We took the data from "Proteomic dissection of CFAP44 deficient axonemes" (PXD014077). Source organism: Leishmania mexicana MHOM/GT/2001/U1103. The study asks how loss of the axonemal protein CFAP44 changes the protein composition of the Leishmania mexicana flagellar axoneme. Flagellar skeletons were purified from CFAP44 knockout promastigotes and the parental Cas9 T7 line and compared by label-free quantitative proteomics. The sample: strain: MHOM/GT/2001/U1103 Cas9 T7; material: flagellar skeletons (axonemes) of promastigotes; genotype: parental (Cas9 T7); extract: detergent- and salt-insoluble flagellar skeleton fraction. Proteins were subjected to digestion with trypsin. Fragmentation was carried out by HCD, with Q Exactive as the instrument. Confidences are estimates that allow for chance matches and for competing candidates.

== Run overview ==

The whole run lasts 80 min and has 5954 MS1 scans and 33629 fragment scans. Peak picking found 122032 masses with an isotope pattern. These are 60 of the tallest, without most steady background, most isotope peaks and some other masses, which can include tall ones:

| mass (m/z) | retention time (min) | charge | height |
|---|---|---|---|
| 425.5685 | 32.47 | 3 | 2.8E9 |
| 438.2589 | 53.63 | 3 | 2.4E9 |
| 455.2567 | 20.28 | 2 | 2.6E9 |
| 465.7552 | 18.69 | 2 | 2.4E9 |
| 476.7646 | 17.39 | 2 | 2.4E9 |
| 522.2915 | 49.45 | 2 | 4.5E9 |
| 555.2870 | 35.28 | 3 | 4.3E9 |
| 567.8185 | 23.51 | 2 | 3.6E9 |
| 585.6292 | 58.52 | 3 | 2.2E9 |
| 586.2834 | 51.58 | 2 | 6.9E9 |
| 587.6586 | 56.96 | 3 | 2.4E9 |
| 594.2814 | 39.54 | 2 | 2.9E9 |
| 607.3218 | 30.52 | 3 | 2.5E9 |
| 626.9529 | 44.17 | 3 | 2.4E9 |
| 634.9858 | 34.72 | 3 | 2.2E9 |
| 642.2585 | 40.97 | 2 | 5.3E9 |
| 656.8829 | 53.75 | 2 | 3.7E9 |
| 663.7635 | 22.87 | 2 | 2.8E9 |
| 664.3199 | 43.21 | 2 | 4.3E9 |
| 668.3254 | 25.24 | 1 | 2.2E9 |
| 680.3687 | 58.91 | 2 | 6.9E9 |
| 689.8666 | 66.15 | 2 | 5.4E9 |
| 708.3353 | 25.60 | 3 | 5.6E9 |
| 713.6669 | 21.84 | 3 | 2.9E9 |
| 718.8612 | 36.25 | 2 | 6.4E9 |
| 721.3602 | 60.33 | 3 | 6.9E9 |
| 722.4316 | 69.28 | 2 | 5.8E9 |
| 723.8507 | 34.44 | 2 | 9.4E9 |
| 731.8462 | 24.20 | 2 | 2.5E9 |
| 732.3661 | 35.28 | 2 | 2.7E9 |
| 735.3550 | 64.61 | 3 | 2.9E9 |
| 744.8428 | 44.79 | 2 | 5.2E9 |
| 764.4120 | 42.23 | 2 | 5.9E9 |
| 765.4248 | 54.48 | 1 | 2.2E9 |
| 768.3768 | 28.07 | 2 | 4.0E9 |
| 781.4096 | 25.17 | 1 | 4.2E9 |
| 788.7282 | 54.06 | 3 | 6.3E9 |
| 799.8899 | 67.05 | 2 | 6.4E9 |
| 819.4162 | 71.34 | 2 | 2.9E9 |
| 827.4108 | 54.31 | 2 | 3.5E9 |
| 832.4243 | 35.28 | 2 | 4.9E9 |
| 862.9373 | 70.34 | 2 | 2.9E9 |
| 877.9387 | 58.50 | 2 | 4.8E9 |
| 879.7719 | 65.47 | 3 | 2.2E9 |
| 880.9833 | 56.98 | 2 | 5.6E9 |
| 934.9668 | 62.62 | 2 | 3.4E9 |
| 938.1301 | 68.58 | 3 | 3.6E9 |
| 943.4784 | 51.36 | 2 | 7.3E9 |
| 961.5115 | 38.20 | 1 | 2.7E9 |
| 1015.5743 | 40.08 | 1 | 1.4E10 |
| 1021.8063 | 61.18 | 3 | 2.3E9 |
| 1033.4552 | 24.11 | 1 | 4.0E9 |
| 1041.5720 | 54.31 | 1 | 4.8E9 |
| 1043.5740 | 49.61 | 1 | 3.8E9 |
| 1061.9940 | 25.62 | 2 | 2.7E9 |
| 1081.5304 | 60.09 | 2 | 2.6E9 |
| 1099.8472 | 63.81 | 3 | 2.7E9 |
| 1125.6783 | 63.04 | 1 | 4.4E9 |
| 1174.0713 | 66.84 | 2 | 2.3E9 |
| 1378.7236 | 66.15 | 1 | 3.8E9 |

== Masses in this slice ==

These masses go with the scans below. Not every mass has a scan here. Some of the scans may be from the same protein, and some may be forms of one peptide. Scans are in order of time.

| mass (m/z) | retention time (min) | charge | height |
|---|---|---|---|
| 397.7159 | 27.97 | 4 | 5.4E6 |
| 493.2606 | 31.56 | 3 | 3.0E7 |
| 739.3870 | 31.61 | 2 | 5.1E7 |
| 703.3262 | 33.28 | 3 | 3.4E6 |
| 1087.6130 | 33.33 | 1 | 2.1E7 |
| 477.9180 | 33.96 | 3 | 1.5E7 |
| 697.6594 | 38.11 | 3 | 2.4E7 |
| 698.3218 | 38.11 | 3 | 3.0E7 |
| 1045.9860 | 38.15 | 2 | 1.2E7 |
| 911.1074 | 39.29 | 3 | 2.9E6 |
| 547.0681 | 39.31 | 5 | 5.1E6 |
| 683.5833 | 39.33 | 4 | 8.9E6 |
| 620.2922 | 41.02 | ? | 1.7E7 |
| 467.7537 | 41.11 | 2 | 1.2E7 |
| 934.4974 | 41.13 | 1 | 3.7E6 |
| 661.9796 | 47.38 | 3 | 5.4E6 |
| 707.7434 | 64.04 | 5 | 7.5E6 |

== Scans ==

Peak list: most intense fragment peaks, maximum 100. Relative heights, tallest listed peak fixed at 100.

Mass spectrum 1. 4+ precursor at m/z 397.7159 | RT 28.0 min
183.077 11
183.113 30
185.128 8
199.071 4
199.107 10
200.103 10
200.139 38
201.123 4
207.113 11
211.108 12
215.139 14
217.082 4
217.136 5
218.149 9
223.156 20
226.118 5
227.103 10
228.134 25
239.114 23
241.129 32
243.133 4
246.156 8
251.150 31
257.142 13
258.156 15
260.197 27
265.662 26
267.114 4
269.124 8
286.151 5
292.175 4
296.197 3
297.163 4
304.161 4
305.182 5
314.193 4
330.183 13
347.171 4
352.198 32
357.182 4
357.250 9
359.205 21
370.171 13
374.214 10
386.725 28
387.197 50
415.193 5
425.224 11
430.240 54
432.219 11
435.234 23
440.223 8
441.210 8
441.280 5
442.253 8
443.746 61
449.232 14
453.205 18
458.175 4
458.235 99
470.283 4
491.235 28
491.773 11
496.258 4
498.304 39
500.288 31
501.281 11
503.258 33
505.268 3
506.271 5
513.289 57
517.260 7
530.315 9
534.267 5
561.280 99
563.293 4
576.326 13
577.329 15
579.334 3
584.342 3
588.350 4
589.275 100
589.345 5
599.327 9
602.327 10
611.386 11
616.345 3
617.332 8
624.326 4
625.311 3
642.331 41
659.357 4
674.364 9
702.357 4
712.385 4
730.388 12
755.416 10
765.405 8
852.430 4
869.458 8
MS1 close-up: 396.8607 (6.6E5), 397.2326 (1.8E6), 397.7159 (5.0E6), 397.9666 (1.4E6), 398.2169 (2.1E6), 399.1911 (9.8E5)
Best match: TREAMLNLEAQRR (confident)
Assigned peaks: [(200.103, "internal AQ"), (200.139, "internal LN-CO"), (215.139, "internal LE-CO"), (228.134, "internal LN"), (241.129, "b2-NH3"), (243.133, "internal LE"), (258.156, "b2"), (265.662, "y4++"), (286.151, "internal RE"), (314.193, "y2-NH3"), (330.183, "y5++"), (359.205, "a3"), (370.171, "b3-NH3"), (386.725, "y6++"), (387.197, "b3"), (430.240, "a4"), (435.234, "y7-NH3++"), (440.223, "b4-H2O"), (441.210, "b4-NH3"), (442.253, "y3-NH3"), (443.746, "y7++"), (458.235, "b4"), (491.773, "y8-NH3++"), (500.288, "y8++"), (513.289, "y4-NH3"), (530.315, "y4"), (561.280, "a5"), (589.275, "b5"), (642.331, "y5-NH3"), (659.357, "y5"), (674.364, "a6"), (702.357, "b6"), (755.416, "y6-NH3"), (869.458, "y7-NH3")]

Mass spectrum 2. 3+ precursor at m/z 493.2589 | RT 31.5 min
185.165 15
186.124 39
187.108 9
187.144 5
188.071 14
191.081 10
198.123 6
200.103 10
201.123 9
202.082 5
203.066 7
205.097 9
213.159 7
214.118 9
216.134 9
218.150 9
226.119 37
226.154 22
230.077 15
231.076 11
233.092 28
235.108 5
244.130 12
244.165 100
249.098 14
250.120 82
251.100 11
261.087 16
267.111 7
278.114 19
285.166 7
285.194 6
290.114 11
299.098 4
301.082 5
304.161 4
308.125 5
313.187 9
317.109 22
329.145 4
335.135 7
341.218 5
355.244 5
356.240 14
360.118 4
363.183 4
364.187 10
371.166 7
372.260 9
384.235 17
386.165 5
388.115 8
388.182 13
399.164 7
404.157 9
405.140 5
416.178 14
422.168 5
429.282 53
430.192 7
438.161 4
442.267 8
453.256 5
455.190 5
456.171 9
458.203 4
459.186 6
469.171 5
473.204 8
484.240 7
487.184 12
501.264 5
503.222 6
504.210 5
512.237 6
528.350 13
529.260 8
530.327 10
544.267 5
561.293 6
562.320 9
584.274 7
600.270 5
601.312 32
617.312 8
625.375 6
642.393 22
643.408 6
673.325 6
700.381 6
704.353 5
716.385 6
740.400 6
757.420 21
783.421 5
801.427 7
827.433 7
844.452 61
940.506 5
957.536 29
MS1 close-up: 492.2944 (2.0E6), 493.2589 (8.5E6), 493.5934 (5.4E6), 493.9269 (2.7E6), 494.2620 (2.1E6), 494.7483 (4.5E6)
Best match: NYGSVLSDNVGKPK (confident)
Assigned peaks: [(185.165, "internal VL-CO"), (186.124, "internal GK"), (187.108, "internal SV"), (201.123, "internal LS"), (202.082, "internal DN-CO"), (203.066, "internal SD"), (213.159, "internal VL"), (214.118, "internal NV"), (226.119, "internal GSV-H2O"), (226.154, "y2-H2O"), (230.077, "internal DN"), (244.130, "internal GSV"), (244.165, "y2"), (250.120, "a2"), (261.087, "b2-NH3"), (278.114, "b2"), (285.194, "internal VGK"), (290.114, "internal YGS-H2O"), (299.098, "internal SDN-H2O"), (308.125, "internal YGS"), (313.187, "y6-NH3++"), (317.109, "internal SDN"), (329.145, "internal DNV"), (335.135, "b3"), (372.260, "y3"), (386.165, "internal DNVG"), (404.157, "b4-H2O"), (405.140, "b4-NH3"), (416.178, "internal SDNV"), (422.168, "b4"), (429.282, "y4"), (430.192, "internal LSDN"), (503.222, "b5-H2O"), (504.210, "b5-NH3"), (528.350, "y5"), (642.393, "y6"), (740.400, "y7-NH3"), (757.420, "y7"), (827.433, "y8-NH3"), (844.452, "y8"), (940.506, "y9-NH3"), (957.536, "y9")]
Probable co-eluting peptide: RVVMDVTIAESKK (3+, m/z 492.61): b3 355.244, y5 562.320, b5 601.312, b6 700.381, b7 801.427

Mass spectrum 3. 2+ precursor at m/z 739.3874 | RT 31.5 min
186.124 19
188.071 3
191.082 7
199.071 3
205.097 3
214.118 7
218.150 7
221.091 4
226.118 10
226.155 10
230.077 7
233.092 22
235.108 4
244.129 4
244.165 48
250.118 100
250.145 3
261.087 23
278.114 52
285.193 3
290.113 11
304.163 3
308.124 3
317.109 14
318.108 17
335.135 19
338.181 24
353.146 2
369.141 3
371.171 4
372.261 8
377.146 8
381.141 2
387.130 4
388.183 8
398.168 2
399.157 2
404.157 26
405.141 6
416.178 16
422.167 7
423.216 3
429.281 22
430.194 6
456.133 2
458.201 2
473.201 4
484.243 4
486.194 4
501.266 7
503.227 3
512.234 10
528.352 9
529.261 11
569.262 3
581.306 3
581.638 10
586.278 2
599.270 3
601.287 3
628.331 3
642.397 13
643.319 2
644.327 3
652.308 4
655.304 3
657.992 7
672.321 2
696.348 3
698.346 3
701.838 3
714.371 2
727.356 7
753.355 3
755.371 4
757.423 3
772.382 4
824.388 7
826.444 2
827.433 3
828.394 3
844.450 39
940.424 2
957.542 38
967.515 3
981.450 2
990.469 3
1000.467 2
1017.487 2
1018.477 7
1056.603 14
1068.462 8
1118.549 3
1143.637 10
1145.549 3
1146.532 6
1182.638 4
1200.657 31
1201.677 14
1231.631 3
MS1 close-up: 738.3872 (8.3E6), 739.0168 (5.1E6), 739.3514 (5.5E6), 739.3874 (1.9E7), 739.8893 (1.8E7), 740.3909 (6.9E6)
The same neutral mass as scan 2, at another charge and at about the same time. Recurring here: that scan's y2, y3, y4, y5, y6, y7, y8 and y9.
Best match: NYGSVLSDNVGKPK (confident)
Assigned peaks: [(186.124, "internal GK"), (214.118, "internal NV"), (221.091, "internal YG"), (226.118, "internal GSV-H2O"), (226.155, "y2-H2O"), (230.077, "internal DN"), (244.129, "internal GSV"), (244.165, "y2"), (250.118, "a2"), (261.087, "b2-NH3"), (278.114, "b2"), (285.193, "internal VGK"), (290.113, "internal YGS-H2O"), (308.124, "internal YGS"), (317.109, "internal SDN"), (318.108, "b3-NH3"), (335.135, "b3"), (372.261, "y3"), (404.157, "b4-H2O"), (405.141, "b4-NH3"), (416.178, "internal SDNV"), (422.167, "b4"), (429.281, "y4"), (430.194, "internal LSDN"), (503.227, "b5-H2O"), (528.352, "y5"), (642.397, "y6"), (757.423, "y7"), (826.444, "y8-H2O"), (827.433, "y8-NH3"), (844.450, "y8"), (957.542, "y9"), (1056.603, "y10"), (1143.637, "y11"), (1182.638, "y12-H2O"), (1200.657, "y12")]

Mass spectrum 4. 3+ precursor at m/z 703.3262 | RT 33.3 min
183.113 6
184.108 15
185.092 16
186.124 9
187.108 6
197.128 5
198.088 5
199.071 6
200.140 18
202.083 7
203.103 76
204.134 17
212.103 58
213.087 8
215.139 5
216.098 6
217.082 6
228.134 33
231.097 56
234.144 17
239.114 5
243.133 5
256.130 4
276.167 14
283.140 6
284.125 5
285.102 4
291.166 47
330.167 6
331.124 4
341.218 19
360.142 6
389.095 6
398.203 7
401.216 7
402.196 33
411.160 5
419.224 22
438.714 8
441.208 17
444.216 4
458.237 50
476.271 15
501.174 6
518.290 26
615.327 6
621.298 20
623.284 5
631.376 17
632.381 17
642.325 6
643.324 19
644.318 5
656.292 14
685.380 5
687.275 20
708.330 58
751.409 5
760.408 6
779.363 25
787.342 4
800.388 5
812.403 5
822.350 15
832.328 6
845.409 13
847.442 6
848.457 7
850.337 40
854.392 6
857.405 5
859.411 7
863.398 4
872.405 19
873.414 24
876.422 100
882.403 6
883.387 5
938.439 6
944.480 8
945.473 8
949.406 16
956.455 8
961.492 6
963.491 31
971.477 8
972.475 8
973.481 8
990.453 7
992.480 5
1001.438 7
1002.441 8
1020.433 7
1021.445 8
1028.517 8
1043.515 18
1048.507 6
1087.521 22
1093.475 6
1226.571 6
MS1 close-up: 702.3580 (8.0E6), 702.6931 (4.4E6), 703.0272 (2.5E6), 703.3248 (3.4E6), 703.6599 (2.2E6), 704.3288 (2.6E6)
Best match: SVM[Oxidation]HTDYVAPNPASYPADR as its M+1 isotope (confident)
Assigned peaks: [(187.108, "b2"), (256.130, "internal PAS"), (283.140, "internal APN"), (284.125, "internal PAD"), (438.714, "y8++"), (441.208, "y4-NH3"), (458.237, "y4"), (501.174, "internal M[Oxidation]HTD"), (621.298, "y5"), (656.292, "b12-NH3++"), (687.275, "b6"), (708.330, "y6"), (779.363, "y7"), (832.328, "b7-H2O"), (850.337, "b7"), (876.422, "y8"), (949.406, "b8"), (990.453, "y9"), (1002.441, "b9-H2O"), (1020.433, "b9"), (1021.445, "b9 13C"), (1087.521, "y10")]

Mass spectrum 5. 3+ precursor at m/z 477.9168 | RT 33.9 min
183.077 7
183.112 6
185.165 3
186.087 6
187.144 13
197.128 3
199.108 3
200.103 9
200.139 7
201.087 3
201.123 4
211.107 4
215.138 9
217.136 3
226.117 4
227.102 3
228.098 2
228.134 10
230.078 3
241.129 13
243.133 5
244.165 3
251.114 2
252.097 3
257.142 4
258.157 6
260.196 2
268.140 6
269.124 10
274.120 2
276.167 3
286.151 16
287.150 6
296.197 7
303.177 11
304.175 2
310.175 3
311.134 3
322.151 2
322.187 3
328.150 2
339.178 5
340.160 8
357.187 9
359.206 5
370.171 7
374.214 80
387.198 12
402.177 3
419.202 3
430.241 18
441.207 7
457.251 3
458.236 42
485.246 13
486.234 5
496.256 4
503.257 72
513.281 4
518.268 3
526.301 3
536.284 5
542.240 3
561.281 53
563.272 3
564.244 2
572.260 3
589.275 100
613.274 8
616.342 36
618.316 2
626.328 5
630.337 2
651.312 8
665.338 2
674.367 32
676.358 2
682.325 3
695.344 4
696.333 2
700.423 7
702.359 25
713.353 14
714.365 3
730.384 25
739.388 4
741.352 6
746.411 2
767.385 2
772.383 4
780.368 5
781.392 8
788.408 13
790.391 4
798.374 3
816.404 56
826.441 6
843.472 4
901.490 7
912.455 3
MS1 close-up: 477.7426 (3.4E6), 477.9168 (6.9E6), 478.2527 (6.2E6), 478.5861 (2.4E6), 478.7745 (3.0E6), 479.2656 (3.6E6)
Against scan 1, the neutral mass is about 156.11 Da lighter. The peaks in common include scan 1's b2, b3, b4, b5 and b6. Moved by the same mass: scan 1's y4 to 374.214 (y3 here), y5 to 503.257 (y4 here).
Best match: TREAMLNLEAQR (confident)
Assigned peaks: [(183.077, "internal EA-H2O"), (200.103, "internal AQ"), (200.139, "internal LN-CO"), (201.087, "internal EA"), (215.138, "internal LE-CO"), (228.134, "internal LN"), (241.129, "b2-NH3"), (243.133, "internal LE"), (258.157, "b2"), (286.151, "y2-NH3"), (303.177, "y2"), (357.187, "y3-NH3"), (359.206, "a3"), (370.171, "b3-NH3"), (374.214, "y3"), (387.198, "b3"), (430.241, "a4"), (441.207, "b4-NH3"), (458.236, "b4"), (485.246, "y4-H2O"), (486.234, "y4-NH3"), (503.257, "y4"), (561.281, "a5"), (589.275, "b5"), (616.342, "y5"), (674.367, "a6"), (702.359, "b6"), (713.353, "y6-NH3"), (730.384, "y6"), (788.408, "a7"), (816.404, "b7"), (826.441, "y7-NH3"), (843.472, "y7"), (912.455, "b8-NH3")]

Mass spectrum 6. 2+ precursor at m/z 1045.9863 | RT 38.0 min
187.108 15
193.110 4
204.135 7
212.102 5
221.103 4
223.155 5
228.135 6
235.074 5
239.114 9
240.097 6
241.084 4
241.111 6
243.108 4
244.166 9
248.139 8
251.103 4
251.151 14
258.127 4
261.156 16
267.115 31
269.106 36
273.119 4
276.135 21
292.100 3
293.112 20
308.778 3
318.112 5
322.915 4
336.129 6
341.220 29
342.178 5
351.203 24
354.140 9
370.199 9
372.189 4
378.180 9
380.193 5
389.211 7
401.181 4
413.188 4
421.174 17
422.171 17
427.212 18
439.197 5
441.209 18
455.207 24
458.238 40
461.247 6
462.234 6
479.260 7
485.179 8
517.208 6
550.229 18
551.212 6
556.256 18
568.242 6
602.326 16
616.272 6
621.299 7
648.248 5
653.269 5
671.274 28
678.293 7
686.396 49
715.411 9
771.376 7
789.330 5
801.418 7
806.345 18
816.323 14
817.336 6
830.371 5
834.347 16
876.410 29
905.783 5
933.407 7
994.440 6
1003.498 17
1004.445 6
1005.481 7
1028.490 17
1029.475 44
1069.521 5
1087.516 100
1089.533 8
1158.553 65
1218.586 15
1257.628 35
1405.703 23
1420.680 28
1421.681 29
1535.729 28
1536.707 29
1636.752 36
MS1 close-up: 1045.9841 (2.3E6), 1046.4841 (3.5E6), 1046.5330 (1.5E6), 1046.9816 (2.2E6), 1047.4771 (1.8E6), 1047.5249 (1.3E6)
Best match: SVMHTDYVAPNPASYPADR (confident)
Assigned peaks: [(187.108, "b2"), (273.119, "y2-NH3"), (336.129, "internal HTD-H2O"), (354.140, "internal HTD"), (380.193, "internal APNP"), (427.212, "a4"), (441.209, "y4-NH3"), (455.207, "b4"), (458.238, "y4"), (485.179, "internal MHTD"), (517.208, "internal HTDY"), (556.256, "b5"), (621.299, "y5"), (653.269, "b6-H2O"), (671.274, "b6"), (806.345, "a7"), (816.323, "b7-H2O"), (834.347, "b7"), (876.410, "y8"), (933.407, "b8"), (1004.445, "b9"), (1069.521, "y10-H2O"), (1087.516, "y10"), (1158.553, "y11"), (1257.628, "y12"), (1420.680, "y13"), (1421.681, "y13 13C"), (1535.729, "y14"), (1636.752, "y15")]

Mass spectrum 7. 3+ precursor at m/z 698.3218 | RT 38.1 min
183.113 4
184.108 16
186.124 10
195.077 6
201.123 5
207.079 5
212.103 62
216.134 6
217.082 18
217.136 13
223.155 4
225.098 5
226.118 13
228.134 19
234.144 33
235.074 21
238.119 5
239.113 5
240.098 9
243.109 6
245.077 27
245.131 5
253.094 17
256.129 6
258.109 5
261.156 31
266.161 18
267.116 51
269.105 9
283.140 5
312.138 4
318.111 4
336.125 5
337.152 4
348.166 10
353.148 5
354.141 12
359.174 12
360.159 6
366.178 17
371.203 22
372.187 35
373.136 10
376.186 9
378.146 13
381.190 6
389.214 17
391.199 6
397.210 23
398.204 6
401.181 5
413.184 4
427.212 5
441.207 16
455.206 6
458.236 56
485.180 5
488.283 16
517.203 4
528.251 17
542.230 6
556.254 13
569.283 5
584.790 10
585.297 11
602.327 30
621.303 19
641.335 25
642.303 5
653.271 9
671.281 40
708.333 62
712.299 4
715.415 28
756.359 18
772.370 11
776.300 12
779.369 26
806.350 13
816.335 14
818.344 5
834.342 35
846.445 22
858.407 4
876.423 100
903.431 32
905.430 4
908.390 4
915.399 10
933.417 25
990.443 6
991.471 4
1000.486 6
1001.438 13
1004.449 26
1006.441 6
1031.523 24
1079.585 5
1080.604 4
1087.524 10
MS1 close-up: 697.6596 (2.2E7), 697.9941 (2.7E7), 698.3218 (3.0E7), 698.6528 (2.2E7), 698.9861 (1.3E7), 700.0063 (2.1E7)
Best match: SVMHTDYVAPN[Deamidated]PASYPADR as its M+1 isotope (possible); SVMHTDYVAPNPASYPADR as its M+2 isotope (possible)
Assigned peaks for the first candidate: [(238.119, "internal PAS-H2O"), (256.129, "internal PAS"), (354.141, "internal HTD"), (427.212, "a4"), (441.207, "y4-NH3"), (455.206, "b4"), (458.236, "y4"), (485.180, "internal MHTD"), (517.203, "internal HTDY"), (556.254, "b5"), (621.303, "y5"), (653.271, "b6-H2O"), (671.281, "b6"), (708.333, "y6"), (779.369, "y7"), (806.350, "a7"), (816.335, "b7-H2O"), (834.342, "b7"), (858.407, "y8-H2O"), (876.423, "y8"), (915.399, "b8-H2O"), (933.417, "b8"), (1004.449, "b9")]

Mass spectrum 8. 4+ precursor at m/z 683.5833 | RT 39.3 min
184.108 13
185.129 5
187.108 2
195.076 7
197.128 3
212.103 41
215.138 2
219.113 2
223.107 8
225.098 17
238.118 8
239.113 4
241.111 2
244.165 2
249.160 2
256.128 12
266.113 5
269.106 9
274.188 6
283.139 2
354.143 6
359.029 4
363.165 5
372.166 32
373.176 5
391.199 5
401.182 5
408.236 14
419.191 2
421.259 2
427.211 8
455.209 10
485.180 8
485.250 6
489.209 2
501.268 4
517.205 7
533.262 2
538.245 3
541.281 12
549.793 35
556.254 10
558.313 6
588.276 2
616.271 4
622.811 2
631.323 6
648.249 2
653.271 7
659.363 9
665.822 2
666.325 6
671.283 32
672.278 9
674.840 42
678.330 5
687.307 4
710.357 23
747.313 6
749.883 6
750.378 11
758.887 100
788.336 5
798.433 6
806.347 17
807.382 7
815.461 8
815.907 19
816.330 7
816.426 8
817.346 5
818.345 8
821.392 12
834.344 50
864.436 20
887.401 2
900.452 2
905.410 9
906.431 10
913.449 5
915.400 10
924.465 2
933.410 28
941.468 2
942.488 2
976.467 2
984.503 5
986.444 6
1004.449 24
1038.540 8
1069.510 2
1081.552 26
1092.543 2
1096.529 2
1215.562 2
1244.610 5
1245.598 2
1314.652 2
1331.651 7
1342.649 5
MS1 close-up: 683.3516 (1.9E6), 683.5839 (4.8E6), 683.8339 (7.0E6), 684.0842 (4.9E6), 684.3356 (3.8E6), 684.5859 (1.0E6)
Compared with scan 6, the neutral mass is about 640.35 Da heavier. The peaks in common include that scan's b2, b4, b5, b6, b7, b8 and b9.
Best match: SVMHTDYVAPNPASYPADRTHFVR (confident)
Assigned peaks: [(184.108, "internal PN-CO"), (187.108, "b2"), (212.103, "internal PN"), (238.118, "internal PAS-H2O"), (239.113, "internal HT"), (241.111, "internal MH-CO"), (256.128, "internal PAS"), (269.106, "internal MH"), (274.188, "y2"), (283.139, "internal APN"), (354.143, "internal HTD"), (408.236, "y6++"), (419.191, "internal PASY"), (421.259, "y3"), (427.211, "a4"), (455.209, "b4"), (485.180, "internal MHTD"), (485.250, "internal THFV"), (501.268, "y8++"), (517.205, "internal HTDY"), (538.245, "b5-H2O"), (541.281, "y4-NH3"), (549.793, "y9++"), (556.254, "b5"), (558.313, "y4"), (622.811, "y10-NH3++"), (631.323, "y10++"), (653.271, "b6-H2O"), (659.363, "y5"), (666.325, "y11-NH3++"), (671.283, "b6"), (674.840, "y11++"), (678.330, "internal PADRTH"), (710.357, "y12++"), (749.883, "y13-H2O++"), (750.378, "y13-NH3++"), (758.887, "y13++"), (798.433, "y6-NH3"), (806.347, "a7"), (815.461, "y6"), (815.907, "y14++"), (816.330, "b7-H2O"), (834.344, "b7"), (864.436, "y15++"), (915.400, "b8-H2O"), (933.410, "b8"), (984.503, "y8-NH3"), (986.444, "b9-H2O"), (1004.449, "b9"), (1081.552, "y9-NH3"), (1215.562, "b11"), (1244.610, "y10-NH3"), (1331.651, "y11-NH3")]

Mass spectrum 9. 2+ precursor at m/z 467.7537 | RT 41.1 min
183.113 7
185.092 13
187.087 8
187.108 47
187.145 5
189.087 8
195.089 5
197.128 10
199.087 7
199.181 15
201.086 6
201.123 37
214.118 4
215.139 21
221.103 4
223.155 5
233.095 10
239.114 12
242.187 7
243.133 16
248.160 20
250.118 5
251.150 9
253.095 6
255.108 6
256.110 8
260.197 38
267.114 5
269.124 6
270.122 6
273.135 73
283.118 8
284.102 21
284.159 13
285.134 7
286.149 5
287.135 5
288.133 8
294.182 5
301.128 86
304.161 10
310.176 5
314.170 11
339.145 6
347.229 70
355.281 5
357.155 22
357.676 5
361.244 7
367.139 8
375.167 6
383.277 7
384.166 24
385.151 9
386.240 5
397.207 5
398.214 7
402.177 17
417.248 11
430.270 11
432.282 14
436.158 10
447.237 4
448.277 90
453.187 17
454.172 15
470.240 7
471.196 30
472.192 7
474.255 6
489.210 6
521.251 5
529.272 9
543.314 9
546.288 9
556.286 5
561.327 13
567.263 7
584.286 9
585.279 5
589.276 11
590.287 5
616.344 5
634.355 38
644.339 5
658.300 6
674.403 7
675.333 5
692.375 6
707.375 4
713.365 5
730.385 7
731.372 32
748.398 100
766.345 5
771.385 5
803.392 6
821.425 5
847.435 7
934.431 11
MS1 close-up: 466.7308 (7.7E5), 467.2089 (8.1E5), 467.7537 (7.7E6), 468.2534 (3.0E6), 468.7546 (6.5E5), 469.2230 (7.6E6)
Best match: SVNWTSLK (confident)
Assigned peaks: [(187.108, "b2"), (242.187, "y2-H2O"), (260.197, "y2"), (347.229, "y3"), (357.155, "internal WTS-H2O"), (375.167, "internal WTS"), (384.166, "internal NWT-H2O"), (402.177, "internal NWT"), (430.270, "y4-H2O"), (448.277, "y4"), (489.210, "internal NWTS"), (616.344, "y5-H2O"), (634.355, "y5"), (730.385, "y6-H2O"), (731.372, "y6-NH3"), (748.398, "y6")]

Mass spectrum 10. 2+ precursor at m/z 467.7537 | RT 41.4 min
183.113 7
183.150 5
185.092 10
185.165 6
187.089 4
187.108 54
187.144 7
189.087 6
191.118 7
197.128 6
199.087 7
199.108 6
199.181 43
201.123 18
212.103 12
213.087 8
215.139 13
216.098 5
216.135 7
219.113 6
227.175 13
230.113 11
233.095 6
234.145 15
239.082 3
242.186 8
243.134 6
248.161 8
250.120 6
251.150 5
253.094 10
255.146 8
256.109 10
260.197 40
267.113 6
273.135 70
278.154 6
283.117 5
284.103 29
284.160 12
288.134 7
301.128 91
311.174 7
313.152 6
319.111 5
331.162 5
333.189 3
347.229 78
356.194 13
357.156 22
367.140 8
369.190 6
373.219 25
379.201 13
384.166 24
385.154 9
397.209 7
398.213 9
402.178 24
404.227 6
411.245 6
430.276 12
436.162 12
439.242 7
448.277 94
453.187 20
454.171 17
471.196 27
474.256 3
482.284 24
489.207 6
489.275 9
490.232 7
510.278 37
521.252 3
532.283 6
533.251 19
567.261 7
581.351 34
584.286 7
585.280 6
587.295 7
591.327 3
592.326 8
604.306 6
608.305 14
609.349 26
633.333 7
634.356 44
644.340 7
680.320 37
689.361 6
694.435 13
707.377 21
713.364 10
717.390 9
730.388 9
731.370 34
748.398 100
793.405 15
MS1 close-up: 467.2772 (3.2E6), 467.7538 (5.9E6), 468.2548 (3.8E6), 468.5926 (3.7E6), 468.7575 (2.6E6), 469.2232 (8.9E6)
Same precursor as scan 9 and at about the same time. The peaks in common include scan 9's b2, y2, y3, y4, y5 and y6.
Best match: SVNWTSLK (confident)
Assigned peaks: [(187.108, "b2"), (242.186, "y2-H2O"), (260.197, "y2"), (347.229, "y3"), (384.166, "internal NWT-H2O"), (402.178, "internal NWT"), (448.277, "y4"), (489.207, "internal NWTS"), (634.356, "y5"), (730.388, "y6-H2O"), (731.370, "y6-NH3"), (748.398, "y6")]

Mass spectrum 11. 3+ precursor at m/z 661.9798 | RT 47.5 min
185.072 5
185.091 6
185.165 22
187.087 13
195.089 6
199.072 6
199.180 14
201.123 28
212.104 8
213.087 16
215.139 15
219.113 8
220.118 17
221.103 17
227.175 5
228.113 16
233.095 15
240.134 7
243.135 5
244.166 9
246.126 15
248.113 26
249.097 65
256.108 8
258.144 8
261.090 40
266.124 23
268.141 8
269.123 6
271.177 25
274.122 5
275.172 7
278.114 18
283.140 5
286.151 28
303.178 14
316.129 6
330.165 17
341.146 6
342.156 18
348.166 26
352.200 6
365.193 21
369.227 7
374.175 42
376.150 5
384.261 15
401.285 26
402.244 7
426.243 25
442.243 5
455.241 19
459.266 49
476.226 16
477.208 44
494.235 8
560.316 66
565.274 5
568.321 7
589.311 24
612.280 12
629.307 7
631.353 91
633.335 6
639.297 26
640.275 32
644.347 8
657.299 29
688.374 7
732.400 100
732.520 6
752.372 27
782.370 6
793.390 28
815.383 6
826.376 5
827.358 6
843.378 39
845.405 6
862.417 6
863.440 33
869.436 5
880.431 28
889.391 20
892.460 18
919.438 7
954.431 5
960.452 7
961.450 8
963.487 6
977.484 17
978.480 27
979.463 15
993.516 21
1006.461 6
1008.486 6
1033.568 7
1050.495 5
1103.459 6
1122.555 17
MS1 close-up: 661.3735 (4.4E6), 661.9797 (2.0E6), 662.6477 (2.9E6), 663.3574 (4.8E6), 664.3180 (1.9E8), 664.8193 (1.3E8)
Best match: QHVEYWYNMTATGVQR as its M+1 isotope (confident)
Assigned peaks: [(233.095, "internal MT"), (240.134, "internal TGV-H2O"), (248.113, "b2-H2O"), (249.097, "b2-NH3"), (258.144, "internal TGV"), (266.124, "b2"), (278.114, "internal YN"), (286.151, "y2-NH3"), (303.178, "y2"), (348.166, "b3-NH3"), (365.193, "b3"), (402.244, "y3"), (442.243, "y4-NH3"), (459.266, "y4"), (476.226, "b4-H2O"), (477.208, "b4-NH3"), (494.235, "b4"), (560.316, "y5"), (629.307, "a5"), (631.353, "y6"), (640.275, "b5-NH3"), (657.299, "b5"), (732.400, "y7"), (815.383, "a6"), (843.378, "b6"), (863.440, "y8"), (960.452, "y9-NH3"), (961.450, "y9-NH3 13C"), (977.484, "y9"), (978.480, "y9 13C"), (1103.459, "b8-NH3")]

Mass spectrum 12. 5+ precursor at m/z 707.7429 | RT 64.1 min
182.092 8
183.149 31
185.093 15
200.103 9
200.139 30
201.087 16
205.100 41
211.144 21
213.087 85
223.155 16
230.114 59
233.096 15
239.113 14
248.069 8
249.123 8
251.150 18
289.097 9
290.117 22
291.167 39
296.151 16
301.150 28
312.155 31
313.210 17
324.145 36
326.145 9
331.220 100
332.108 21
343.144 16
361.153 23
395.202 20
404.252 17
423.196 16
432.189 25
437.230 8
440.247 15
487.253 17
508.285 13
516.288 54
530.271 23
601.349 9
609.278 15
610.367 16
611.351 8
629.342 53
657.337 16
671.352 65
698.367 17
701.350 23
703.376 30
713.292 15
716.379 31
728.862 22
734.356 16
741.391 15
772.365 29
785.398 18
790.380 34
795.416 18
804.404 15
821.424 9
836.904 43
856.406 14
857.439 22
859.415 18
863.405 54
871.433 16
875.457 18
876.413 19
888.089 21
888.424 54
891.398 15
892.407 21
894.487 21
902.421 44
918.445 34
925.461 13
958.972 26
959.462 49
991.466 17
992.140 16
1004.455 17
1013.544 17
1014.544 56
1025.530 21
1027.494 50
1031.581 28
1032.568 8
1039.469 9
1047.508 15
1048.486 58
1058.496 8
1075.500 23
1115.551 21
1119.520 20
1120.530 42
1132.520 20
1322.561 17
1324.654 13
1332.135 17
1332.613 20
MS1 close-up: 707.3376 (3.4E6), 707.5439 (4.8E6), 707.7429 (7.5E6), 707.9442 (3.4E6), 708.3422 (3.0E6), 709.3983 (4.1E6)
Best match: MTQAKPDVPSTHWHLMSEDFYPLFEVDRR as its M+2 isotope (confident)
Assigned peaks: [(205.100, "a2"), (233.096, "b2"), (301.150, "internal TQA"), (312.155, "internal PDV"), (313.210, "y2-H2O"), (326.145, "internal STH"), (331.220, "y2"), (332.108, "internal SED"), (343.144, "b3-H2O"), (361.153, "b3"), (423.196, "internal PSTH"), (432.189, "b4"), (437.230, "internal WHL"), (440.247, "internal KPDV"), (487.253, "internal PLFE"), (516.288, "y8++"), (609.278, "internal PSTHW"), (629.342, "a6"), (657.337, "b6"), (671.352, "y10++"), (701.350, "internal PLFEVD"), (728.862, "y11++"), (772.365, "b7"), (804.404, "y6-NH3"), (821.424, "y6"), (836.904, "y13++"), (871.433, "b8"), (888.089, "y21+++"), (888.424, "y21+++ 13C"), (902.421, "y14++"), (958.972, "y15++"), (959.462, "y23+++"), (1013.544, "y8-H2O"), (1014.544, "y8-NH3"), (1027.494, "y16++"), (1120.530, "y17++"), (1324.654, "y10-NH3")]

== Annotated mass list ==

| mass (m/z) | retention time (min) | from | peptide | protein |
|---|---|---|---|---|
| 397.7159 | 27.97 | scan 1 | TREAMLNLEAQRR | Uncharacterized protein (E9B463) |
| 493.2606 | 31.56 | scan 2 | NYGSVLSDNVGKPK | Uncharacterized protein (E9B463) |
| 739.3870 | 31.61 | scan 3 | NYGSVLSDNVGKPK | Uncharacterized protein (E9B463) |
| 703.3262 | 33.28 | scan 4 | SVM[Oxidation]HTDYVAPNPASYPADR as its M+1 isotope | Uncharacterized protein (E9B463) |
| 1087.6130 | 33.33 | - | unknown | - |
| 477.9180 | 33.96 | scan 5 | TREAMLNLEAQR | Uncharacterized protein (E9B463) |
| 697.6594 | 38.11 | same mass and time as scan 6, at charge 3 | SVMHTDYVAPNPASYPADR | Uncharacterized protein (E9B463) |
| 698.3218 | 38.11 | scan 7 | SVMHTDYVAPN[Deamidated]PASYPADR as its M+1 isotope (uncertain) | Uncharacterized protein (E9B463) |
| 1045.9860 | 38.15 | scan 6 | SVMHTDYVAPNPASYPADR | Uncharacterized protein (E9B463) |
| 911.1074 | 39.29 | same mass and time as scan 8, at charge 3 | SVMHTDYVAPNPASYPADRTHFVR | Uncharacterized protein (E9B463) |
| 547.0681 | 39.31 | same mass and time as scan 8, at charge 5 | SVMHTDYVAPNPASYPADRTHFVR | Uncharacterized protein (E9B463) |
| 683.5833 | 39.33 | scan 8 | SVMHTDYVAPNPASYPADRTHFVR | Uncharacterized protein (E9B463) |
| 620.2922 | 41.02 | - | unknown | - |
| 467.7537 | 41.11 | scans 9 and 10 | SVNWTSLK | Uncharacterized protein (E9B463) |
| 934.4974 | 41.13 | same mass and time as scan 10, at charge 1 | SVNWTSLK | Uncharacterized protein (E9B463) |
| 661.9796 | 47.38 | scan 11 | QHVEYWYNMTATGVQR as its M+1 isotope | Uncharacterized protein (E9B463) |
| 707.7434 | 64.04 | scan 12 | MTQAKPDVPSTHWHLMSEDFYPLFEVDRR as its M+2 isotope | Uncharacterized protein (E9B463) |

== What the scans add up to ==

- Scans 1, 2, 3, 4, 5, 6, 7, 8, 9, 10, 11 and 12: 8 peptides of Uncharacterized protein (LMXM_32_2240, E9B463). These scans cover residues 7-51, 92-105 and 138-182 of its 311 residues.